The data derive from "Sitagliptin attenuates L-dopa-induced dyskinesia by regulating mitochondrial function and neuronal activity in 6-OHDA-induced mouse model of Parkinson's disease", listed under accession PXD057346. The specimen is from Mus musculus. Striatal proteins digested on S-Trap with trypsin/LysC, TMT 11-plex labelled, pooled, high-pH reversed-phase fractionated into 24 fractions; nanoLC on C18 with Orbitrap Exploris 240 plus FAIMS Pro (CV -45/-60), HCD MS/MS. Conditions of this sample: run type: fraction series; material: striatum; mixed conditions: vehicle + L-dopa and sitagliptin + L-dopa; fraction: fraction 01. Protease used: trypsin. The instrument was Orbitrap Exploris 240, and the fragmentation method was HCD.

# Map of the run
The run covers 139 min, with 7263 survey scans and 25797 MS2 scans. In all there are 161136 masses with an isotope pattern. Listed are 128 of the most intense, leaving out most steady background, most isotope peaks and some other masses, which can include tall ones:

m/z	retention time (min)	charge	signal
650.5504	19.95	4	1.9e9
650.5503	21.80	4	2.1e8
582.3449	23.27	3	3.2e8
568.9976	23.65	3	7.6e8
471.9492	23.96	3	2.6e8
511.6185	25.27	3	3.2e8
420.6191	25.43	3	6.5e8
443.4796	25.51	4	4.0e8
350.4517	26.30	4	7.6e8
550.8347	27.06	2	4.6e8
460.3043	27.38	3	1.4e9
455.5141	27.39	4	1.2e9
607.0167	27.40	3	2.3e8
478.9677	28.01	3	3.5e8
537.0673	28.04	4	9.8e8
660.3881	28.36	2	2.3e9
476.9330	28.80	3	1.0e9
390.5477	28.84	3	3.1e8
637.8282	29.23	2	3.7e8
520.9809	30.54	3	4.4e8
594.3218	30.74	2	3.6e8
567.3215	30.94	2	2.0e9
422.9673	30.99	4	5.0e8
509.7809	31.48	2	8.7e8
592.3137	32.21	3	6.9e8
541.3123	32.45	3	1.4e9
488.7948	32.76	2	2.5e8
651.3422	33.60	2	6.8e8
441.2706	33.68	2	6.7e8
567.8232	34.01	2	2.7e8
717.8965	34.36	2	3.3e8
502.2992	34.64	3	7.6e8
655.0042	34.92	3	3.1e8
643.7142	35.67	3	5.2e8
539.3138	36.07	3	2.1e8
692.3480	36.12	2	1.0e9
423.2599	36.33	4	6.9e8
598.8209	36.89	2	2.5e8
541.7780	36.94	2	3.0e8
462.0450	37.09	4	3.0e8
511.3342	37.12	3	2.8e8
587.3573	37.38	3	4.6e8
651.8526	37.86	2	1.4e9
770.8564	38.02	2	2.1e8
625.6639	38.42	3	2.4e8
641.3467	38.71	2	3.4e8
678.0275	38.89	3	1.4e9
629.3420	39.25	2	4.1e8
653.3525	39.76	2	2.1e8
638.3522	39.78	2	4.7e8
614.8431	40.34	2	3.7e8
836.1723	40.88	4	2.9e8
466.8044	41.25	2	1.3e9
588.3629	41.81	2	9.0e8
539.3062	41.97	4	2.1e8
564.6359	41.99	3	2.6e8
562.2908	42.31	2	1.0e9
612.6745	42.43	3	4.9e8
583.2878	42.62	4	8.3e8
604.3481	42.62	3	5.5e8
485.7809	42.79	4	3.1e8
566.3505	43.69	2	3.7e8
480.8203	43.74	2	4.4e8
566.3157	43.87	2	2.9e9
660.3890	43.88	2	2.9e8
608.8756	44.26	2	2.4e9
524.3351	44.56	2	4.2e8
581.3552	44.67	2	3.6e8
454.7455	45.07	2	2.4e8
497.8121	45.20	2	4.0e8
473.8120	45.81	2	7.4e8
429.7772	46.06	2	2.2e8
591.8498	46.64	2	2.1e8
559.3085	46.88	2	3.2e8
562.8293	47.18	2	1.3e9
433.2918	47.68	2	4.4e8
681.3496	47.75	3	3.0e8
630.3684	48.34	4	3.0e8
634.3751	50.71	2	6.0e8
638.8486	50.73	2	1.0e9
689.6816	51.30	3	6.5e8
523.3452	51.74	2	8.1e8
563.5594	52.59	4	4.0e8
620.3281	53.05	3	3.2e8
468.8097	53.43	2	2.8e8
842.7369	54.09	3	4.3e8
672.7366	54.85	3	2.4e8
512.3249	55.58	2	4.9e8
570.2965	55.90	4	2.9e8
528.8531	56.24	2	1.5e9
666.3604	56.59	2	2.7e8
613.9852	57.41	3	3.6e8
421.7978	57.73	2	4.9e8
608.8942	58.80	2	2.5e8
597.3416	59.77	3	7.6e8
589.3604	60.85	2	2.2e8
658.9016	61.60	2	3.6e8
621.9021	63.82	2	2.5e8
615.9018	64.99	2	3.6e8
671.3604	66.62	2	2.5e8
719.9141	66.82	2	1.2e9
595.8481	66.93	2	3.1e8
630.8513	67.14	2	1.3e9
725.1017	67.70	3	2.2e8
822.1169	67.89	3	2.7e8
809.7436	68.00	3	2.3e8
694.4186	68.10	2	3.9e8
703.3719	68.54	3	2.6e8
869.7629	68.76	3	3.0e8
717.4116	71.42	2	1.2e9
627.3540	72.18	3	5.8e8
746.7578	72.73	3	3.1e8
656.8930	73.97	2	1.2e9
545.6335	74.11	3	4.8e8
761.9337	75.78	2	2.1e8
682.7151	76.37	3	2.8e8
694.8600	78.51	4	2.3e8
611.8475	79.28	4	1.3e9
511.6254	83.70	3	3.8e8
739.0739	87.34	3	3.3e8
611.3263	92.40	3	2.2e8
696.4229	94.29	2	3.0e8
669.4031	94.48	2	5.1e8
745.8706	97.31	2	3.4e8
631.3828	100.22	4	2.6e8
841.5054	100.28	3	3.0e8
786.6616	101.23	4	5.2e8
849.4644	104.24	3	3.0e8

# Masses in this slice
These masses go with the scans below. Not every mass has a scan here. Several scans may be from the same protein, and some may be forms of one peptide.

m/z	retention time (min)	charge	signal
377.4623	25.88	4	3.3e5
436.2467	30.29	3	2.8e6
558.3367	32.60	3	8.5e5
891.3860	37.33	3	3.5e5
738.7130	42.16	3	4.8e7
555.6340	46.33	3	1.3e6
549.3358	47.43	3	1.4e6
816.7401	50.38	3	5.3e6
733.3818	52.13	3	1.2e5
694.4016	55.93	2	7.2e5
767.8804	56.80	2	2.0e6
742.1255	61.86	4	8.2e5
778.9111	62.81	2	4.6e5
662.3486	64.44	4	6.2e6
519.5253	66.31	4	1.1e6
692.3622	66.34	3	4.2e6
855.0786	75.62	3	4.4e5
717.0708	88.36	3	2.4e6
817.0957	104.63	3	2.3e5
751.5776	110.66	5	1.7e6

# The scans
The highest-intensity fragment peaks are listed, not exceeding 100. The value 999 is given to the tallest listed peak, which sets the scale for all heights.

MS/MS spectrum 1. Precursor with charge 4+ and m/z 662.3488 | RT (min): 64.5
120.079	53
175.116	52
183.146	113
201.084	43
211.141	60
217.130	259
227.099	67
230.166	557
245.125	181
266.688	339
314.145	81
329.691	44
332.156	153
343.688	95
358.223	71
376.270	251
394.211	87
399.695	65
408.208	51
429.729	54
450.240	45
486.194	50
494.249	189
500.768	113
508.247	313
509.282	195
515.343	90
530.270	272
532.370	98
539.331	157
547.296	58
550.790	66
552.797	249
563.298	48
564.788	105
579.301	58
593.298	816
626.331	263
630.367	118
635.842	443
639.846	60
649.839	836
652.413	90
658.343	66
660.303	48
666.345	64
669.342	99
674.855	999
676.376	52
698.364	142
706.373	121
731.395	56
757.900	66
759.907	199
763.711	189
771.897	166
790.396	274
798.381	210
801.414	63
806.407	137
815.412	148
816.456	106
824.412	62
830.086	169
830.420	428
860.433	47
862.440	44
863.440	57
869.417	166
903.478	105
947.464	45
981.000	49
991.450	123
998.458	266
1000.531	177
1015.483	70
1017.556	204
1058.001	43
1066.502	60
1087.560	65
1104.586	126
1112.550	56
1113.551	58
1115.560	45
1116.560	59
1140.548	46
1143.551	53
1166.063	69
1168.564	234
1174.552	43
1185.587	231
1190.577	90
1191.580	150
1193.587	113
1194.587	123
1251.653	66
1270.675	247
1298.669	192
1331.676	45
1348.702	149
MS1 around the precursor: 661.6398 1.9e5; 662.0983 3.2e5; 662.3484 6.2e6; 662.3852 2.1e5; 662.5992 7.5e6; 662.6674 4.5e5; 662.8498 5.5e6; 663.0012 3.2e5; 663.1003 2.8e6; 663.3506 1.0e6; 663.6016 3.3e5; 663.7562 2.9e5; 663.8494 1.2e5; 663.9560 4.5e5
Candidates:
* (+229.16)-QGDREAELGLPFSPLC(+57.02)DRK(+229.16) [99%]
Source protein: Dual specificity calcium/calmodulin-dependent 3',5'-cyclic nucleotide phosphodiesterase 1C (Pde1c, Q64338)
Annotation: 674.855 y(9) 2+ | 649.839 b(10) 2+ | 593.298 b(9) 2+ | 230.166 whole tag | 266.688 y(2) 2+ | 508.247 b(7) 2+ | 790.396 y(4)-NH3 | 530.270 b(3) | 998.458 b(7)-NH3 | 626.331 y(8) 2+ | 217.130 int(PF-CO) | 376.270 y(1) | 552.797 y(7) 2+ | 1270.675 a(10) | 1168.564 b(9)-NH3 | 1185.587 b(9) | 798.381 b(5)-NH3 | 1017.556 y(6) | 759.907 y(11) 2+ | 509.282 y(6) 2+ | 1298.669 b(10) | 245.125 int(PF) | 1000.531 y(6)-NH3 | 771.897 b(12) 2+ | 869.417 b(6)-NH3 | 332.156 int(PFS) | 1348.702 y(9) | 815.412 b(5) | 698.364 b(11) 2+ | 806.407 b(13)-H2O 2+ | 1104.586 y(7) | 706.373 y(16) 3+ | 630.367 y(3)-NH3 | 183.146 int(LP-CO) | 500.768 y(6)-NH3 2+ | 816.456 y(12) 2+ | 564.788 b(8) 2+ | 903.478 y(5)-NH3 | 669.342 b(4)-NH3 | 532.370 y(2) | 343.688 b(4) 2+ | 515.343 y(2)-NH3 | 314.145 int(PFS-H2O) | 358.223 b(1) | 1015.483 b(7) | 1251.653 y(8) | 1087.560 y(7)-NH3 | 399.695 b(5)-NH3 2+ | 666.345 y(9)-NH3 2+ | 211.141 int(LP) | 1116.560 y(17) 2+ | 731.395 y(10) 2+ | 120.079 immonium F | 408.208 b(5) 2+ | 486.194 int(PLC(+57.02)D) | 981.000 y(15) 2+ | 450.240 y(9) 3+ | 1331.676 y(9)-NH3 | 1058.001 b(17) 2+ | 201.084 int(EA)

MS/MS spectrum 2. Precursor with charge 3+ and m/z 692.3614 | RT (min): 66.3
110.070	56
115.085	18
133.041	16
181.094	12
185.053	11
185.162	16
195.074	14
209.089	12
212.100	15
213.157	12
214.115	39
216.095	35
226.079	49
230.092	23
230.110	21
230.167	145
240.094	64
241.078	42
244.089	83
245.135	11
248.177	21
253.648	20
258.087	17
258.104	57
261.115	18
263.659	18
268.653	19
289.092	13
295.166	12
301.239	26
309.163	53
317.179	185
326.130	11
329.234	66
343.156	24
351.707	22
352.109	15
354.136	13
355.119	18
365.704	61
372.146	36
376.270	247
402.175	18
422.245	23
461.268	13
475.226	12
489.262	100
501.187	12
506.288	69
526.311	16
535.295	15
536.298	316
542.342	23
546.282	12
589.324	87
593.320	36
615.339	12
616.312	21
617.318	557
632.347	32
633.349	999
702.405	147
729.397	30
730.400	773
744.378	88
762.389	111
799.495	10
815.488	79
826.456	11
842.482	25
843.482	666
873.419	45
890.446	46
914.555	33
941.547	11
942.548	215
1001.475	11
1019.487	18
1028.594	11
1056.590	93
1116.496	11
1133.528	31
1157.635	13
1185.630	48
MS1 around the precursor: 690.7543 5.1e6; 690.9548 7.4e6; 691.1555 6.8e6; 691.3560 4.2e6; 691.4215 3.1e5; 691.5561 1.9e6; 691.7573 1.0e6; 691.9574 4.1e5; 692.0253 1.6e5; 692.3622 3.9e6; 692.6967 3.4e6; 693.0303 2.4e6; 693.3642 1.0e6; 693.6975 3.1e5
Candidates:
* (+229.16)-VC(+57.02)QLLVNEQEPC(+57.02)K(+229.16) [99%]
Source protein: Ubiquitin carboxyl-terminal hydrolase 47 (Usp47, Q8BY87)
Annotation: 633.349 y(3) | 730.400 b(4) | 843.482 b(5) | 617.318 b(3) | 536.298 y(2) | 376.270 y(1) | 942.548 b(6) | 317.179 y(3) 2+ | 702.405 a(4) | 230.167 whole tag | 762.389 y(4) | 489.262 b(2) | 1056.590 b(7) | 744.378 y(4)-H2O | 589.324 a(3) | 244.089 int(NE) | 815.488 a(5) | 329.234 b(1) | 240.094 int(EQ-H2O) | 258.104 int(EQ) | 226.079 int(NE-H2O) | 1185.630 b(8) | 890.446 y(5) | 873.419 y(5)-NH3 | 214.115 int(VN) | 372.146 int(NEQ) | 216.095 int(NE-CO) | 914.555 a(6) | 1133.528 y(7) | 301.239 a(1) | 343.156 int(VNE) | 230.092 int(PC(+57.02)-CO) | 230.110 int(EQ-CO) | 268.653 y(2) 2+ | 1019.487 y(6) | 402.175 int(C(+57.02)QL) | 258.087 int(PC(+57.02)) | 133.041 immonium C(cam) | 185.162 int(LV-CO) | 289.092 int(C(+57.02)Q) | 1157.635 a(8) | 461.268 a(2) | 354.136 int(NEQ-H2O) | 213.157 int(LV) | 501.187 int(NEQE) | 615.339 y(3)-H2O | 826.456 b(5)-NH3 | 1001.475 y(6)-H2O | 1116.496 y(7)-NH3 | 1028.594 a(7)

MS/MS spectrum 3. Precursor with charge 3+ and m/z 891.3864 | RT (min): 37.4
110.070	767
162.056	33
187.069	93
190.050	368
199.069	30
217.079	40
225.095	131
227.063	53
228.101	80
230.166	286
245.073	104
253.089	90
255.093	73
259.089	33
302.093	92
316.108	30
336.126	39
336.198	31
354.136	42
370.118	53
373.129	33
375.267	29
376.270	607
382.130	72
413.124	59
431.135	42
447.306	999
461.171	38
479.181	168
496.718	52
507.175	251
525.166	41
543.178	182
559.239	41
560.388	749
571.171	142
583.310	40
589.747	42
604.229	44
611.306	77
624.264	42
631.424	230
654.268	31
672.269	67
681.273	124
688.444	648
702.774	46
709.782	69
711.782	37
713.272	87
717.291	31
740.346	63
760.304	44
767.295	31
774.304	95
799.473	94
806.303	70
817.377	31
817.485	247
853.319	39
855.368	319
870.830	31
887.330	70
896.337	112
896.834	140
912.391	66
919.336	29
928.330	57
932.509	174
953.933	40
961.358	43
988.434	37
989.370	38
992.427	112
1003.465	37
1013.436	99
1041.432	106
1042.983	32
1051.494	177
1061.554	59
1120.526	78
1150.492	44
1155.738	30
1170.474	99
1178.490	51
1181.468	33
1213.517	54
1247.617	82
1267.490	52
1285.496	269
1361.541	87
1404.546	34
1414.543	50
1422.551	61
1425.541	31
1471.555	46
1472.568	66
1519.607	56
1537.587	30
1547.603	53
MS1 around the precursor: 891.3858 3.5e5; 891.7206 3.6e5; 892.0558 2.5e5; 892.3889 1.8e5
Candidates:
* (+42.01)-M(+15.99)EDHPVREEEDGEEDEGALAK(+229.16) [99%]
Source protein: RILP-like protein 2 (Rilpl2, Q99LE1)
Annotation: 447.306 y(2) | 110.070 immonium H | 560.388 y(3) | 688.444 y(5) | 376.270 y(1) | 190.050 b(1) | 230.166 whole tag | 507.175 b(4)-CH4SO | 817.485 y(6) | 631.424 y(4) | 543.178 a(4) | 1051.494 y(17) 2+ | 932.509 y(7) | 479.181 int(EDHP) | 571.171 b(4) | 225.095 int(DH-CO) | 245.073 int(ED) | 799.473 y(6)-H2O | 187.069 int(GE) | 302.093 int(EDG) | 253.089 int(DH) | 1361.541 b(11)-CH4SO | 713.272 b(11) 2+ | 1247.617 y(10) | 611.306 int(PVREE) | 255.093 b(2)-CH4SO | 382.130 int(EDH) | 806.303 b(13) 2+ | 740.346 int(PVREEE) | 1061.554 y(8) | 928.330 b(15) 2+ | 1547.603 b(13)-CH4SO | 227.063 int(ED-H2O) | 370.118 b(3)-CH4SO | 604.229 b(5)-CH4SO | 431.135 int(EEDG) | 217.079 int(ED-CO) | 988.434 b(8)-CH4SO | 259.089 int(EE) | 162.056 a(1) | 1181.468 b(9) | 373.129 int(DEGA) | 1042.983 y(17)-NH3 2+ | 870.830 b(14) 2+ | 767.295 b(6) | 1425.541 b(11) | 316.108 int(GEE) | 919.336 b(15)-H2O 2+

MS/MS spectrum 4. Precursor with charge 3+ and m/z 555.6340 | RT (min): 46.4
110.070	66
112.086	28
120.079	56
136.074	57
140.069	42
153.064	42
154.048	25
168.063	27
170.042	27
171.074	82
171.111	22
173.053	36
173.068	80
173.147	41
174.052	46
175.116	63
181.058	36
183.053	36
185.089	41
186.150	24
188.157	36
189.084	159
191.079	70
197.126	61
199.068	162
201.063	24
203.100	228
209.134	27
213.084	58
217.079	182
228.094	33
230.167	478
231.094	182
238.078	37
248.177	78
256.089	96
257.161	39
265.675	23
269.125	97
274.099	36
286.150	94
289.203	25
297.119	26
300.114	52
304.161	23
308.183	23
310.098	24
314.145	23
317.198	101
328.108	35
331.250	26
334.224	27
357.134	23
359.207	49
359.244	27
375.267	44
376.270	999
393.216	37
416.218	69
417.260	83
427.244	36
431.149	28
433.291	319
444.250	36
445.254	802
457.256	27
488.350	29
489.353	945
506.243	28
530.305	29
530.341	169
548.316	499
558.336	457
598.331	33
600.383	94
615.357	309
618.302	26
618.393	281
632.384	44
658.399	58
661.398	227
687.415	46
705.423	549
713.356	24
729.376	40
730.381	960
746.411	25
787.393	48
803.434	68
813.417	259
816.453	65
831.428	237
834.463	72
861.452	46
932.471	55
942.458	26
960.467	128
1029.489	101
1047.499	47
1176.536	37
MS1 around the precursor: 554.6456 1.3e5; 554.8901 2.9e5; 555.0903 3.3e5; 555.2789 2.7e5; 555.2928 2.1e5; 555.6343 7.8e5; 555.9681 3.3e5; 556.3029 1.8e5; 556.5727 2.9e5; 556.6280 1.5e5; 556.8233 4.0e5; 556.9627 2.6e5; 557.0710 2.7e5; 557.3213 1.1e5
Candidates: unassigned

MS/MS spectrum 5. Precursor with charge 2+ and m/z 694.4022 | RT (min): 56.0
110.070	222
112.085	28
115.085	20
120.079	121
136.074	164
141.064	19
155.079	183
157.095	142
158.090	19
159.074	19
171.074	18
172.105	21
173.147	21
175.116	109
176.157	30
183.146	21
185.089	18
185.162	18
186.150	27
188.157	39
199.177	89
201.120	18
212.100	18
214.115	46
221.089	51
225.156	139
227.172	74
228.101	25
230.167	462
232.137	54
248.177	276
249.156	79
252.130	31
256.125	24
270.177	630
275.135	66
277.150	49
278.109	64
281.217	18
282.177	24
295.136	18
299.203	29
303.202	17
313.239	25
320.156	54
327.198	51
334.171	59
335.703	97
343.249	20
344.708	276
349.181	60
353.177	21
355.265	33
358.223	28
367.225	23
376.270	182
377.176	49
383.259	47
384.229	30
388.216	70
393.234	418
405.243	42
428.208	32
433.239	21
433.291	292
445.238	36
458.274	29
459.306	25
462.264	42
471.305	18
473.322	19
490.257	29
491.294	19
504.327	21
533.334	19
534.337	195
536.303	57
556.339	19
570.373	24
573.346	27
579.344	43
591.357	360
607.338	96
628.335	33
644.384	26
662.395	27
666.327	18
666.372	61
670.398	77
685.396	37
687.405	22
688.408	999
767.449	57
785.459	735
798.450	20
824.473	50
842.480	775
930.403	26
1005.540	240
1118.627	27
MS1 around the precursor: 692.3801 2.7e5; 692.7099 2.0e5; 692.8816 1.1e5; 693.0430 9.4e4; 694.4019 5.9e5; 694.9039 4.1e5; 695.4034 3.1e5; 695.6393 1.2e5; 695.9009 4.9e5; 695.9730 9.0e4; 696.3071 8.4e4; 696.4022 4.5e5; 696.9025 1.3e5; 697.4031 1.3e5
Candidates: no reliable match

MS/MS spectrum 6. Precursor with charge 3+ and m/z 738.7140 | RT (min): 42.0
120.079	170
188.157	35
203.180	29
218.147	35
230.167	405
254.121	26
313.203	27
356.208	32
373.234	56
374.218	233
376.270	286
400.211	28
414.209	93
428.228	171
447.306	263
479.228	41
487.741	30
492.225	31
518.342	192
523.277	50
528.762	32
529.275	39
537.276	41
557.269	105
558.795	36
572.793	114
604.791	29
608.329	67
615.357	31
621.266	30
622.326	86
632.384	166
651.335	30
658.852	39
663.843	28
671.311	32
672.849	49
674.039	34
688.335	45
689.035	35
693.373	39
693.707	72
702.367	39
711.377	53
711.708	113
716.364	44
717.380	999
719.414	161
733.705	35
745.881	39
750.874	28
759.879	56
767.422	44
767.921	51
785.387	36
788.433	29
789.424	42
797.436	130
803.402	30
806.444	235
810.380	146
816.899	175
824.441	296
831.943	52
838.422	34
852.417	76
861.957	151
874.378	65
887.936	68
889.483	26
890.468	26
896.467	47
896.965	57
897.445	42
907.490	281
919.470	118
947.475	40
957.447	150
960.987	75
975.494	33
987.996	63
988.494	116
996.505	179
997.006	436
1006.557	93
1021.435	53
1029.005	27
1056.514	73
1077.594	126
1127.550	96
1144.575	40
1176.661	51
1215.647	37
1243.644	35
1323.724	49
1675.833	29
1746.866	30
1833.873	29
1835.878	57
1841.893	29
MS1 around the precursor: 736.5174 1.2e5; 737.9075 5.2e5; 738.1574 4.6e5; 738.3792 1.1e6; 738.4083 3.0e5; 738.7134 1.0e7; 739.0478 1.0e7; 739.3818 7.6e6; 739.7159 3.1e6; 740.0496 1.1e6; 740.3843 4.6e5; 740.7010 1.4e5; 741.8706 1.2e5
Candidates:
* (+229.16)-M(+15.99)DENRFVAVTSSNAAK(+229.16) [99%]
Source protein: Dihydropyrimidinase-related protein 5 (Dpysl5, Q9EQF6)
Annotation: 717.380 precursor-CH4SO 3+ | 230.167 whole tag | 376.270 y(1) | 907.490 y(7) | 447.306 y(2) | 806.444 y(6) | 518.342 y(3) | 428.228 b(2)-CH4SO | 120.079 immonium F | 632.384 y(4) | 719.414 y(5) | 861.957 y(14) 2+ | 797.436 y(13) 2+ | 1077.594 y(9) | 919.470 y(15) 2+ | 557.269 b(3)-CH4SO | 1006.557 y(8) | 874.378 b(5)-NH3 | 1176.661 y(10) | 1323.724 y(11) | 789.424 y(6)-NH3 | 1144.575 b(8)-CH4SO | 1243.644 b(9)-CH4SO | 671.311 b(4)-CH4SO | 492.225 b(2) | 615.357 y(4)-NH3 | 621.266 b(3) | 604.791 b(8) 2+ | 788.433 y(6)-H2O | 890.468 y(7)-NH3 | 889.483 y(7)-H2O

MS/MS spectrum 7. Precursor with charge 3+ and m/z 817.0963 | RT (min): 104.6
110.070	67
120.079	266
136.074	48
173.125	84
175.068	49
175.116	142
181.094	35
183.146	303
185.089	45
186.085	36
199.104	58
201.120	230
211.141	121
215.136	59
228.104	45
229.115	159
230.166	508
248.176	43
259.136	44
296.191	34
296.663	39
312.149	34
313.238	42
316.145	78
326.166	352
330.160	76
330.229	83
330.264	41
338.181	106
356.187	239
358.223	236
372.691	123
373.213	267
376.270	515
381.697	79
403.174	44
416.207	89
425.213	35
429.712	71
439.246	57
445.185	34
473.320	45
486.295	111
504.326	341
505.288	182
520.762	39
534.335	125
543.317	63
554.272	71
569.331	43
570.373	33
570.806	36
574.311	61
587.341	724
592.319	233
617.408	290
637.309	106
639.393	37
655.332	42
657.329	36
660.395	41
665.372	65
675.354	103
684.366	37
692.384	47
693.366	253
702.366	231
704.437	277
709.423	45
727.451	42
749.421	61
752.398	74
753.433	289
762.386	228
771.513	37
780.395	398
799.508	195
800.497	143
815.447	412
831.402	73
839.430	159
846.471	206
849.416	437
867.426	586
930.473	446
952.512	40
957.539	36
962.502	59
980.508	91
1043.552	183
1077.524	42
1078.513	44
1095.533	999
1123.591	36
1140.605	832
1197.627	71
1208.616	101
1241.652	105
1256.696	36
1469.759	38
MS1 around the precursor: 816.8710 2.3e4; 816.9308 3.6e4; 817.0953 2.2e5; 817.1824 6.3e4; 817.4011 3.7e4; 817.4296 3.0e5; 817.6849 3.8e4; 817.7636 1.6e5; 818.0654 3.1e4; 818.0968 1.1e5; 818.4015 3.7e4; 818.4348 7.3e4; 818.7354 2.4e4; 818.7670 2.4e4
Candidates:
* (+229.16)-QFSTSSIDLTPLDIDTLPTR [99%]
Source protein: Glutamate receptor ionotropic, delta-2 (Grid2, Q61625)
Annotation: 1095.533 b(8) | 1140.605 y(10) | 587.341 y(5) | 867.426 b(6) | 230.166 whole tag | 930.473 y(8) | 849.416 b(6)-H2O | 815.447 y(7) | 780.395 b(5) | 326.166 int(PLD) | 183.146 int(PL-CO) | 373.213 y(3) | 120.079 immonium F | 693.366 b(4) | 356.187 y(3)-NH3 | 358.223 b(1) | 592.319 b(3) | 702.366 y(6) | 201.120 int(SI) | 762.386 b(5)-H2O | 1043.552 y(9) | 505.288 b(2) | 229.115 int(ID) | 839.430 a(6) | 175.116 y(1) | 211.141 int(PL) | 486.295 y(4) | 1241.652 y(11) | 675.354 b(4)-H2O | 1208.616 b(9) | 980.508 b(7) | 173.125 int(SI-CO) | 330.229 a(1) | 316.145 int(SID) | 330.160 int(DLT) | 752.398 a(5) | 554.272 int(PLDID) | 665.372 a(4) | 574.311 b(3)-H2O | 962.502 b(7)-H2O | 215.136 int(LT) | 199.104 int(TP) | 439.246 int(PLDI) | 175.068 int(SS) | 403.174 int(SSID) | 1078.513 b(8)-NH3 | 259.136 y(2)-NH3 | 569.331 y(5)-H2O | 1077.524 b(8)-H2O | 952.512 a(7) | 1469.759 y(13) | 570.806 y(10) 2+ | 181.094 int(TP-H2O) | 445.185 int(DIDT) | 312.149 int(DLT-H2O)

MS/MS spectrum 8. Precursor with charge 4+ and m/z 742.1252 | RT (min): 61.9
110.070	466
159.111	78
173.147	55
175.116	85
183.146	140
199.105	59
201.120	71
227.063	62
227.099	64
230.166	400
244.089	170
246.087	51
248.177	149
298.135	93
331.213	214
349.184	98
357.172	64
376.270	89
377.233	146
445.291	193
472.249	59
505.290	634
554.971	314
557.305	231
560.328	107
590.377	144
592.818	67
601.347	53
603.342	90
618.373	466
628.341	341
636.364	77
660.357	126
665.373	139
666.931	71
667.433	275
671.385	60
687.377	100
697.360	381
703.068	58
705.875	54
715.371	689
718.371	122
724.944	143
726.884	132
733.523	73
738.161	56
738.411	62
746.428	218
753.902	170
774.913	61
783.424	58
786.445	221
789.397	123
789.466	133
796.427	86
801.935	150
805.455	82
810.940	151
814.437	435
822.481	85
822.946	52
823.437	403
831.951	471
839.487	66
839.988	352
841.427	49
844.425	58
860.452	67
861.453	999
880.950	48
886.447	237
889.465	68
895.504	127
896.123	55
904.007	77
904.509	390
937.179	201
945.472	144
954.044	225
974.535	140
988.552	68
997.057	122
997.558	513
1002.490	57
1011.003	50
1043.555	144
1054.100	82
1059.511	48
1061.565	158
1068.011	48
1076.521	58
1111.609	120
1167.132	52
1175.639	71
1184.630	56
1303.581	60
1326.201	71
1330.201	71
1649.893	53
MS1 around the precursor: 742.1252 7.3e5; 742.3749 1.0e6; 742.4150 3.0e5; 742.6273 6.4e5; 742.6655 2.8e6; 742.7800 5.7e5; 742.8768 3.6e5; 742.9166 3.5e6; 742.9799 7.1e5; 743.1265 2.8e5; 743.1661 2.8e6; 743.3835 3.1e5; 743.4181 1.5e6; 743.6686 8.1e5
Candidates:
* (+229.16)-TPEASVMNEDPISNLC(+57.02)RPPLRSPR [99%]
Source protein: Isoform 2 of Torsin-1A-interacting protein 1 (Tor1aip1, Q921T2-2) (or a close relative)
Annotation: 715.371 b(5) | 831.951 y(14) 2+ | 814.437 b(6) | 823.437 y(14)-NH3 2+ | 230.166 whole tag | 697.360 b(5)-H2O | 628.341 b(4) | 554.971 y(14) 3+ | 557.305 b(3) | 786.445 a(6) | 331.213 b(1) | 945.472 y(16)-NH3 2+ | 726.884 y(12) 2+ | 718.371 y(12)-NH3 2+ | 687.377 a(5) | 298.135 int(PEA) | 796.427 b(6)-H2O | 175.116 y(1) | 822.481 y(7) | 805.455 y(7)-NH3 | 889.465 y(15) 2+ | 774.913 y(13)-NH3 2+ | 1303.581 b(10) | 783.424 y(13) 2+ | 1076.521 y(18) 2+ | 1002.490 y(17)-NH3 2+ | 822.946 y(14)-H2O 2+ | 1011.003 y(17) 2+ | 880.950 y(15)-NH3 2+ | 1068.011 y(18)-NH3 2+ | 1059.511 b(8)

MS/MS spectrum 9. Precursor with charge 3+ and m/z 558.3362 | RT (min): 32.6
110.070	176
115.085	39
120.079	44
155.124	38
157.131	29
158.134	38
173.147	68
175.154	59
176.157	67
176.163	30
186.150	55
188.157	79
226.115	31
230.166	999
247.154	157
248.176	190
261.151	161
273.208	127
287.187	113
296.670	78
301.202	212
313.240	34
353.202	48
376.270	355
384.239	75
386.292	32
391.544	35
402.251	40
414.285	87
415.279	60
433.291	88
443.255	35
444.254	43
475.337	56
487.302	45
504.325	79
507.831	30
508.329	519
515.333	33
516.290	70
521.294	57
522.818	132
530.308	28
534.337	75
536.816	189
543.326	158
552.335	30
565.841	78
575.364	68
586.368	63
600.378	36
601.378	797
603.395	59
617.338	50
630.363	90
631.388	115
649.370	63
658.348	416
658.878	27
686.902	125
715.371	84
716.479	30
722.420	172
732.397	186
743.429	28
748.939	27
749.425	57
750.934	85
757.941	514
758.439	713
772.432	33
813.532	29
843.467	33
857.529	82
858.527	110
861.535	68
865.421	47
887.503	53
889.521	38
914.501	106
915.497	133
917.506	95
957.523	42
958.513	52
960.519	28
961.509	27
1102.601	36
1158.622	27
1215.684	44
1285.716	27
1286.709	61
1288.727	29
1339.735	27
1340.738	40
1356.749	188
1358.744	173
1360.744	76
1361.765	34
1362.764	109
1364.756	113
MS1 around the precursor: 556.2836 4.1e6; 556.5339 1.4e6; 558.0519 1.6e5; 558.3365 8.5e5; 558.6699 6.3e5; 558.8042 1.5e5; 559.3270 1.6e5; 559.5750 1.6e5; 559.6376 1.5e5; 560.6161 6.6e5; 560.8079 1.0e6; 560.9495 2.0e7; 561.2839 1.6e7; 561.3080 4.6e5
Candidates:
* (+229.16)-ALEN(+0.98)GK(+229.16)PQK(+229.16) [99%]
Source protein: Very long chain fatty acid elongase 4 (Elovl4, Q9EQC4)
Annotation: 230.166 whole tag | 601.378 y(3) | 508.329 y(5) 2+ | 658.348 b(4) | 376.270 y(1) | 301.202 b(1) | 536.816 b(6) 2+ | 543.326 b(3) | 273.208 a(1) | 686.902 y(8) 2+ | 630.363 y(7) 2+ | 414.285 b(2) | 715.371 b(5) | 504.325 y(2) | 565.841 y(6) 2+ | 649.370 b(8) 2+ | 487.302 y(2)-NH3 | 515.333 a(3) | 386.292 a(2) | 552.335 precursor-H2O 3+ | 530.308 int(N(+0.98)GK(+229.16))

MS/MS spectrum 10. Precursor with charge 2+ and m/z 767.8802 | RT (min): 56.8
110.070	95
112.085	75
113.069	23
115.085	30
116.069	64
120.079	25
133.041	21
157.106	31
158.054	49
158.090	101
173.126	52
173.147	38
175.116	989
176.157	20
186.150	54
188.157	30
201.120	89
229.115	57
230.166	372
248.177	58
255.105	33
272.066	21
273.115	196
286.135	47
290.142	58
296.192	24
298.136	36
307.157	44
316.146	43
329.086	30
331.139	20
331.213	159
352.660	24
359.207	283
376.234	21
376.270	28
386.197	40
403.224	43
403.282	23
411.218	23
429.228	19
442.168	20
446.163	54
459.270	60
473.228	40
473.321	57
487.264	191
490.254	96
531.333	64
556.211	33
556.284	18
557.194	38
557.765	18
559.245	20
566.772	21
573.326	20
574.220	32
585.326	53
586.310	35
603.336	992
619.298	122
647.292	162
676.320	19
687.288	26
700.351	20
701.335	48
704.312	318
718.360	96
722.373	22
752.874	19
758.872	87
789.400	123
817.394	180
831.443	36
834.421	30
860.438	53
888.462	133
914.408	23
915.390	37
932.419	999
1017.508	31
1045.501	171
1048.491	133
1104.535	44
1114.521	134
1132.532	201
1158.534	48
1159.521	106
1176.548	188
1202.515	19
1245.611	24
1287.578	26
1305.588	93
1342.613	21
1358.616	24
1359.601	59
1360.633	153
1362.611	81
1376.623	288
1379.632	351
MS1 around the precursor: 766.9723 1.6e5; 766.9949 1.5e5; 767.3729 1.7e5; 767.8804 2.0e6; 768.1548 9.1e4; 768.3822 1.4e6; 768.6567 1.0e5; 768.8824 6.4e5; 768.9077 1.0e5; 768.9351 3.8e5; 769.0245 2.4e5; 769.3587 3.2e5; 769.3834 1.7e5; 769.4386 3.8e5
Candidates:
* (+229.16)-EQC(+57.02)GLDLSIDR [99%]
Source protein: Ubiquitin carboxyl-terminal hydrolase 47 (Usp47, Q8BY87)
Annotation: 932.419 b(6) | 603.336 y(5) | 175.116 y(1) | 230.166 whole tag | 704.312 b(4) | 359.207 b(1) | 1132.532 b(8) | 273.115 y(2)-NH3 | 487.264 b(2) | 1176.548 y(10) | 817.394 b(5) | 1045.501 b(7) | 647.292 b(3) | 331.213 a(1) | 1360.633 b(10) | 1114.521 b(8)-H2O | 1048.491 y(9) | 888.462 y(8) | 789.400 a(5) | 619.298 a(3) | 1159.521 y(10)-NH3 | 158.090 y(1)-NH3 | 718.360 y(6) | 490.254 y(4) | 201.120 int(LS) | 758.872 precursor-H2O 2+ | 112.085 immonium R-NH3 | 459.270 a(2) | 290.142 y(2) | 229.115 int(LD) | 446.163 int(C(+57.02)GLD) | 585.326 y(5)-H2O | 173.126 int(LS-CO) | 1158.534 y(10)-H2O | 701.335 y(6)-NH3 | 286.135 int(GLD) | 1104.535 a(8) | 403.224 y(3) | 316.146 int(DLS) | 386.197 y(3)-NH3 | 473.228 y(4)-NH3 | 915.390 b(6)-NH3 | 831.443 y(7) | 298.136 int(DLS-H2O) | 586.310 y(5)-NH3 | 1017.508 a(7) | 157.106 y(1)-H2O | 687.288 b(4)-NH3 | 1245.611 b(9) | 914.408 b(6)-H2O | 133.041 immonium C(cam) | 700.351 y(6)-H2O | 331.139 int(C(+57.02)GL) | 429.228 int(LDLS) | 676.320 a(4)

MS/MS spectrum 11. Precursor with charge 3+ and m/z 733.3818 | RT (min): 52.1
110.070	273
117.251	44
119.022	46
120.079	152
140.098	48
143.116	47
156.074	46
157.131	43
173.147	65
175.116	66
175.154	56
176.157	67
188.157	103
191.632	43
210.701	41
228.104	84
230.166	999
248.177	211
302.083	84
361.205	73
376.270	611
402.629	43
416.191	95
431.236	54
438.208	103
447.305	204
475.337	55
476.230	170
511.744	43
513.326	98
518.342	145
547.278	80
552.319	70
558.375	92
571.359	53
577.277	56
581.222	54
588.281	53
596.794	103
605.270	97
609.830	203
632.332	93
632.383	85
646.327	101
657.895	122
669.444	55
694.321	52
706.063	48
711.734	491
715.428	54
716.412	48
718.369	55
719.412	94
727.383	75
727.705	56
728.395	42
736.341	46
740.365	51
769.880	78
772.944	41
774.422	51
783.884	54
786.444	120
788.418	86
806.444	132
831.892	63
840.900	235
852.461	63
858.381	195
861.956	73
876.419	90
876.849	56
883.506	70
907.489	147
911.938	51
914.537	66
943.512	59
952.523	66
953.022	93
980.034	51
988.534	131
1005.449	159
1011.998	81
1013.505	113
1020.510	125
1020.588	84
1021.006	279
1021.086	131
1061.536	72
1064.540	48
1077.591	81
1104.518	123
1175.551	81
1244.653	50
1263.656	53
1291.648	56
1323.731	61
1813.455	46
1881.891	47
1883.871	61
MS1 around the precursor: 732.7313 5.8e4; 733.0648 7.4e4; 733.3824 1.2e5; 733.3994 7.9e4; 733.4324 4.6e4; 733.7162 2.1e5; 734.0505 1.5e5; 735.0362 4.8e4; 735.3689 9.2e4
Against scan 6, the neutral mass is about 16.00 Da lighter. The peaks in common include that scan's y(3), y(4), y(5), y(6), y(7), y(9), y(11) and y(14) 2+. Shifted by that mass, divided by the ion's charge: scan 6's b(2) to 476.230, b(3) to 605.270, b(8) 2+ to 596.794.
Candidates:
* (+229.16)-MDENRFVAVTSSNAAK(+229.16) [99%]
Source protein: Dihydropyrimidinase-related protein 5 (Dpysl5, Q9EQF6)
Annotation: 230.166 whole tag | 376.270 y(1) | 840.900 b(13) 2+ | 447.305 y(2) | 858.381 b(5)-NH3 | 476.230 b(2) | 1005.449 b(6)-NH3 | 120.079 immonium F | 907.489 y(7) | 518.342 y(3) | 806.444 y(6) | 1104.518 b(7)-NH3 | 596.794 b(8) 2+ | 438.208 b(5) 2+ | 646.327 b(9) 2+ | 605.270 b(3) | 719.412 y(5) | 876.419 b(14) 2+ | 632.383 y(4) | 1175.551 b(8)-NH3 | 1077.591 y(9) | 727.383 precursor-H2O 3+ | 361.205 b(1) | 861.956 y(14) 2+ | 831.892 b(13)-H2O 2+ | 1323.731 y(11) | 727.705 precursor-NH3 3+ | 1291.648 b(9) | 577.277 a(3) | 783.884 b(12) 2+ | 1263.656 a(9) | 588.281 b(8)-NH3 2+ | 911.938 b(15) 2+ | 740.365 b(11) 2+ | 511.744 b(6) 2+

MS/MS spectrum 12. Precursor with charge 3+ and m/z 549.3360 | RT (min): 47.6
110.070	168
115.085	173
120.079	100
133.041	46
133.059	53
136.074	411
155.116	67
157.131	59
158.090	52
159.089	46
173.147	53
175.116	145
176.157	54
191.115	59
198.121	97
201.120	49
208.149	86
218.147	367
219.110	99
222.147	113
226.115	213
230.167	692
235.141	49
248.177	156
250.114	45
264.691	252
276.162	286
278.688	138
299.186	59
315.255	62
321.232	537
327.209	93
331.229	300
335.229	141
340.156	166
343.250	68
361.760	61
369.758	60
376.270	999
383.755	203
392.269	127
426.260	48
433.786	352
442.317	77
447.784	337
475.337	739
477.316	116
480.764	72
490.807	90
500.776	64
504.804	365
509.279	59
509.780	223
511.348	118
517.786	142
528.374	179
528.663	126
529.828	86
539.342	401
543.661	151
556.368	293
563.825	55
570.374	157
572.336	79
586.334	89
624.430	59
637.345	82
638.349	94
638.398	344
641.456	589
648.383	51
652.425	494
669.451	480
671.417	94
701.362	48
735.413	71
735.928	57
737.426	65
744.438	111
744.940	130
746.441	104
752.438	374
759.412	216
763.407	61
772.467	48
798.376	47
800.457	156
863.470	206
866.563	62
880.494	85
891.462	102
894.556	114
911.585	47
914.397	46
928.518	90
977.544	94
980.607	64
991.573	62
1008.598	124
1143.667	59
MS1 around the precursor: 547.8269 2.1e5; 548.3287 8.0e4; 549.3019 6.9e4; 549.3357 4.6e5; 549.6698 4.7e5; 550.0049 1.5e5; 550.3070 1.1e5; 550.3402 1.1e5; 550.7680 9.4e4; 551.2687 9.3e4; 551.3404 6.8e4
Candidates:
* (+229.16)-RGLIPQNYVK(+229.16) [99%]
Source protein: Rho GTPase-activating protein 10 (Arhgap10, Q6Y5D8)
Annotation: 376.270 y(1) | 475.337 y(2) | 230.167 whole tag | 641.456 a(4) | 652.425 b(4)-NH3 | 669.451 b(4) | 136.074 immonium Y | 539.342 b(3)-NH3 | 752.438 y(4) | 504.804 b(7) 2+ | 638.398 y(3) | 447.784 b(6) 2+ | 556.368 b(3) | 226.115 int(PQ) | 863.470 y(5)-NH3 | 383.755 b(5) 2+ | 528.374 a(3) | 340.156 int(PQN) | 543.661 precursor-NH3 3+ | 335.229 b(4) 2+ | 278.688 b(3) 2+ | 1008.598 b(7) | 894.556 b(6) | 222.147 b(2) 2+ | 198.121 int(PQ-CO) | 977.544 y(6) | 586.334 b(8) 2+ | 880.494 y(5) | 480.764 y(6)-NH3 2+ | 735.413 y(4)-NH3 | 980.607 a(7) | 991.573 b(7)-NH3 | 866.563 a(6) | 426.260 b(2)-NH3

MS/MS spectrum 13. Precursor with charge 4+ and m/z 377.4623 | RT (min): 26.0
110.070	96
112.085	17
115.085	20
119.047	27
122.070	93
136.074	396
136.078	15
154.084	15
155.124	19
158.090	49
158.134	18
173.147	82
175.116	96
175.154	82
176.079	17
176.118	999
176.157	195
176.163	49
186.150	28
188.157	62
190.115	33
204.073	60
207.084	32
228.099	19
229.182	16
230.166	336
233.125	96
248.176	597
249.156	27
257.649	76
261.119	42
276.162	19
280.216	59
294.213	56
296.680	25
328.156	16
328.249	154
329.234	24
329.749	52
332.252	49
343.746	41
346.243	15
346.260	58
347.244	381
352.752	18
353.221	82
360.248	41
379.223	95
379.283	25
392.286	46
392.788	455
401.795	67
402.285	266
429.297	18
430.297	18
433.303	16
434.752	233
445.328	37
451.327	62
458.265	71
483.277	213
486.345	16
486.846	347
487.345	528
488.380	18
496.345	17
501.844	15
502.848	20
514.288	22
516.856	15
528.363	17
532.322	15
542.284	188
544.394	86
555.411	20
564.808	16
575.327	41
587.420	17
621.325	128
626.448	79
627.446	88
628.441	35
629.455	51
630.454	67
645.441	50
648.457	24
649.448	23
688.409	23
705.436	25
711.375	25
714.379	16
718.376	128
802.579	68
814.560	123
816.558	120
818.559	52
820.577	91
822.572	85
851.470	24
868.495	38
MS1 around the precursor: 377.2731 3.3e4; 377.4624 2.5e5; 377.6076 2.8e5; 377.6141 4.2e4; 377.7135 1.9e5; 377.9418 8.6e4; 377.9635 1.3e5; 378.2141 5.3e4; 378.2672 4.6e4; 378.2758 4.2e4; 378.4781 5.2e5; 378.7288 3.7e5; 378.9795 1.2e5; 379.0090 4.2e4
Candidates: no reliable match

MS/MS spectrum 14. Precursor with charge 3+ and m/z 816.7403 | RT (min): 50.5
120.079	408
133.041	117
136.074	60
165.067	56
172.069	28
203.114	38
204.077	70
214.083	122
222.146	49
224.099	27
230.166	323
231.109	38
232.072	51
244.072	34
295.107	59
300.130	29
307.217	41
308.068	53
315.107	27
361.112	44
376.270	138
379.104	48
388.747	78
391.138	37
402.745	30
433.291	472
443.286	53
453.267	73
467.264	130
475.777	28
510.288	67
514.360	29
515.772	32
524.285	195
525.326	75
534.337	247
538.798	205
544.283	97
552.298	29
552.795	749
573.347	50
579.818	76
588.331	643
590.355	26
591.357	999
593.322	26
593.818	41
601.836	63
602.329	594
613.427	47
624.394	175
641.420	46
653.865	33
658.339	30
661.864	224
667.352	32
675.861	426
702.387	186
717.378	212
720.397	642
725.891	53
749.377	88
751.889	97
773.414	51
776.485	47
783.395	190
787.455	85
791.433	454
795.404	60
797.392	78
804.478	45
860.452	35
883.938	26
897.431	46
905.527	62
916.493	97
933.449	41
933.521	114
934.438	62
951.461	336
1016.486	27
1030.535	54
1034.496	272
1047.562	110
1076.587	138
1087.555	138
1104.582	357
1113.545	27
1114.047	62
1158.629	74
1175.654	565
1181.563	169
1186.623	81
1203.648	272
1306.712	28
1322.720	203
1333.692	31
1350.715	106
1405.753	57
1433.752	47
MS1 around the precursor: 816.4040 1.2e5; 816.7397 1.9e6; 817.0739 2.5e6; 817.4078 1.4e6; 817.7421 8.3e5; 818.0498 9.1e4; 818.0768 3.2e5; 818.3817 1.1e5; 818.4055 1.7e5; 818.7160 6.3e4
Candidates:
* (+229.16)-GRVVYENGVFM(+15.99)C(+57.02)AEGTGK(+229.16) [99%]
Source protein: Dihydropyrimidinase-related protein 5 (Dpysl5, Q9EQF6)
Annotation: 591.357 y(4) | 552.795 b(8) 2+ | 720.397 y(5) | 602.329 b(9) 2+ | 1175.654 a(9) | 433.291 y(2) | 791.433 y(6) | 675.861 b(10) 2+ | 120.079 immonium F | 1104.582 b(8) | 951.461 y(7) | 230.166 whole tag | 1203.648 b(9) | 1034.496 y(8)-CH4SO | 534.337 y(3) | 1322.720 a(10) | 524.285 b(7) 2+ | 702.387 y(5)-H2O | 624.394 b(4)-NH3 | 1181.563 y(9)-CH4SO | 376.270 y(1) | 1087.555 b(8)-NH3 | 1076.587 a(8) | 467.264 b(6) 2+ | 133.041 immonium C(cam) | 933.521 b(6) | 1047.562 b(7) | 1350.715 b(10) | 544.283 b(8)-NH3 2+ | 916.493 b(6)-NH3 | 749.377 b(11) 2+ | 787.455 b(5)-NH3 | 1186.623 b(9)-NH3 | 525.326 b(3)-NH3 | 204.077 int(C(+57.02)A-CO) | 905.527 a(6) | 934.438 y(7)-NH3 | 795.404 precursor-CH4SO 3+ | 136.074 immonium Y | 295.107 int(FM(+15.99)) | 1030.535 b(7)-NH3 | 443.286 b(2) | 308.068 int(M(+15.99)C(+57.02)) | 232.072 int(C(+57.02)A) | 573.347 y(4)-H2O | 222.146 b(2) 2+ | 379.104 int(M(+15.99)C(+57.02)A) | 776.485 a(5) | 1433.752 b(11)-CH4SO | 613.427 a(4) | 641.420 b(4) | 804.478 b(5) | 361.112 int(C(+57.02)AE) | 593.818 b(9)-NH3 2+ | 933.449 y(7)-H2O | 667.352 b(10)-NH3 2+ | 515.772 b(7)-NH3 2+ | 1333.692 b(10)-NH3 | 402.745 b(5) 2+ | 514.360 a(3) | 172.069 int(NG) | 593.322 b(9)-H2O 2+

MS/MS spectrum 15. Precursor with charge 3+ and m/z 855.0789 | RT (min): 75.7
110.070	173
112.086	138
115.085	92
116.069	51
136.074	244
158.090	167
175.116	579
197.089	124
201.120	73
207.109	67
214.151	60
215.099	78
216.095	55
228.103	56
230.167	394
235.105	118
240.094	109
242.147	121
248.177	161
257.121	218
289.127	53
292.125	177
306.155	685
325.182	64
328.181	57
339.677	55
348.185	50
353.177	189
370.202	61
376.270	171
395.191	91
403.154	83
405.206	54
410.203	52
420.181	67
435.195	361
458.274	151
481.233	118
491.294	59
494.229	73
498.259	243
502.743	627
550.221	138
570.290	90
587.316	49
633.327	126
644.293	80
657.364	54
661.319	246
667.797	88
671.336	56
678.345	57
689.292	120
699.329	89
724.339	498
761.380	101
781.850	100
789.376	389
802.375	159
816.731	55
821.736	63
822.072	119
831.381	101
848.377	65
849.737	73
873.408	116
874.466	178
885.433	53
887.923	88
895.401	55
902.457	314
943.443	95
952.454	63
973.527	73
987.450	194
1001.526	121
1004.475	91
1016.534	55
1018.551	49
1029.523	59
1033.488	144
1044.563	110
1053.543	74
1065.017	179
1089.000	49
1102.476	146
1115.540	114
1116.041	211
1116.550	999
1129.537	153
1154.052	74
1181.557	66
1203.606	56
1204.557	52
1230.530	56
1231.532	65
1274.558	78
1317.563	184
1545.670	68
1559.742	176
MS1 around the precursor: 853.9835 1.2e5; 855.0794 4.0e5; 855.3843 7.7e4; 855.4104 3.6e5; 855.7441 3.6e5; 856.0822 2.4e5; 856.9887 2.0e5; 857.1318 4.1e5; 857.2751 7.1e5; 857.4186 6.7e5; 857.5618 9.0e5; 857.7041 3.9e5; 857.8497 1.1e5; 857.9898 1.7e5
Candidates: unknown

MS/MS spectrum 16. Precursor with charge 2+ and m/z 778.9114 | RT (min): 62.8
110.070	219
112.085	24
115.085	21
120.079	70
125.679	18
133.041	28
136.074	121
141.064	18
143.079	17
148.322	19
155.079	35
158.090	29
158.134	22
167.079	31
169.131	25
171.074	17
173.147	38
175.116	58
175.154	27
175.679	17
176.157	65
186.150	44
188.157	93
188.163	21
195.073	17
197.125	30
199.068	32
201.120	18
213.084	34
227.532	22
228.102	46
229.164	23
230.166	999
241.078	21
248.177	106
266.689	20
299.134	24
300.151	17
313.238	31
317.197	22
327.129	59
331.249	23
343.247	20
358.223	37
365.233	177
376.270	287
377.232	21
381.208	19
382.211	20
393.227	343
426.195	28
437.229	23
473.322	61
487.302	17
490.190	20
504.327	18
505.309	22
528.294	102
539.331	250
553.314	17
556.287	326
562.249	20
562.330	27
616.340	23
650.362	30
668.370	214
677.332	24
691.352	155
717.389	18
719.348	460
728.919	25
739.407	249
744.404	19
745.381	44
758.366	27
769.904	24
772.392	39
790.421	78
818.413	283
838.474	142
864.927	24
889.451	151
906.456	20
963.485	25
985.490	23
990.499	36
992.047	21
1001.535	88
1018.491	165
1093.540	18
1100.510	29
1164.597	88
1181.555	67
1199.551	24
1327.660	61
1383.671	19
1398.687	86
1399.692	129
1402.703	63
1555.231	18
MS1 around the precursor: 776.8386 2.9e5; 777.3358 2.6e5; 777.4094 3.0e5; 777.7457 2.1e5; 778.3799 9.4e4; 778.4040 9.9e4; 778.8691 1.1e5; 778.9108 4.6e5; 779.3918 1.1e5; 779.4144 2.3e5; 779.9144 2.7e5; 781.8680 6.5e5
Candidates:
* (+229.16)-YYYVAEYK(+229.16) [99%]
Source protein: NADH dehydrogenase [ubiquinone] 1 alpha subcomplex assembly factor 2 (Ndufaf2, Q59J78)
Annotation: 230.166 whole tag | 719.348 b(3) | 393.227 b(1) | 556.287 b(2) | 376.270 y(1) | 818.413 b(4) | 539.331 y(2) | 739.407 y(4) | 668.370 y(3) | 365.233 a(1) | 1018.491 b(6) | 691.352 a(3) | 889.451 b(5) | 838.474 y(5) | 136.074 immonium Y | 528.294 a(2) | 1001.535 y(6) | 1164.597 y(7) | 790.421 a(4) | 1181.555 b(7) | 327.129 int(YY) | 990.499 a(6) | 650.362 y(3)-H2O | 426.195 int(YYV) | 299.134 int(YY-CO) | 769.904 precursor-H2O 2+ | 300.151 int(VAE)

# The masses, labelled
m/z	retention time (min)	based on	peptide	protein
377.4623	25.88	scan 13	not assigned	-
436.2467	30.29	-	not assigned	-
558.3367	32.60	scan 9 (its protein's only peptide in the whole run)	(+229.16)-ALEN(+0.98)GK(+229.16)PQK(+229.16)	Elovl4 (rests on one peptide)
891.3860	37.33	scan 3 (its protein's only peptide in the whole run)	(+42.01)-M(+15.99)EDHPVREEEDGEEDEGALAK(+229.16)	Rilpl2 (rests on one peptide)
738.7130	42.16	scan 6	(+229.16)-M(+15.99)DENRFVAVTSSNAAK(+229.16)	Dpysl5
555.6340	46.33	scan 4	not assigned	-
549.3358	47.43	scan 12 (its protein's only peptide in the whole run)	(+229.16)-RGLIPQNYVK(+229.16)	Arhgap10 (rests on one peptide)
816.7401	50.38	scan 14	(+229.16)-GRVVYENGVFM(+15.99)C(+57.02)AEGTGK(+229.16)	Dpysl5
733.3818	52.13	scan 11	(+229.16)-MDENRFVAVTSSNAAK(+229.16)	Dpysl5
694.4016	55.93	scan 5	not assigned	-
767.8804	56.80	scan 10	(+229.16)-EQC(+57.02)GLDLSIDR	Usp47
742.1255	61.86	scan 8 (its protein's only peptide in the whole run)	(+229.16)-TPEASVMNEDPISNLC(+57.02)RPPLRSPR	Tor1aip1 (or a close relative) (rests on one peptide)
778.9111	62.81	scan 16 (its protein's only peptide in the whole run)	(+229.16)-YYYVAEYK(+229.16)	Ndufaf2 (rests on one peptide)
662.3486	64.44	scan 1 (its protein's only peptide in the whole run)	(+229.16)-QGDREAELGLPFSPLC(+57.02)DRK(+229.16)	Pde1c (rests on one peptide)
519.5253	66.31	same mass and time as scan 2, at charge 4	(+229.16)-VC(+57.02)QLLVNEQEPC(+57.02)K(+229.16)	Usp47
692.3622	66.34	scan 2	(+229.16)-VC(+57.02)QLLVNEQEPC(+57.02)K(+229.16)	Usp47
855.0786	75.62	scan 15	not assigned	-
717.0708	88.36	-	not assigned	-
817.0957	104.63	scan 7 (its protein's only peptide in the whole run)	(+229.16)-QFSTSSIDLTPLDIDTLPTR	Grid2 (rests on one peptide)
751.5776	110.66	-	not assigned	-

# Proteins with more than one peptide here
- Scans 2 and 10: 2 peptides of Ubiquitin carboxyl-terminal hydrolase 47 (Usp47, Q8BY87). These scans cover residues 1128-1140 and 1166-1176 of its 1376 residues.
- Scans 6, 11 and 14: 2 peptides of Dihydropyrimidinase-related protein 5 (Dpysl5, Q9EQF6). These scans cover residues 368-383 and 443-460 of its 564 residues.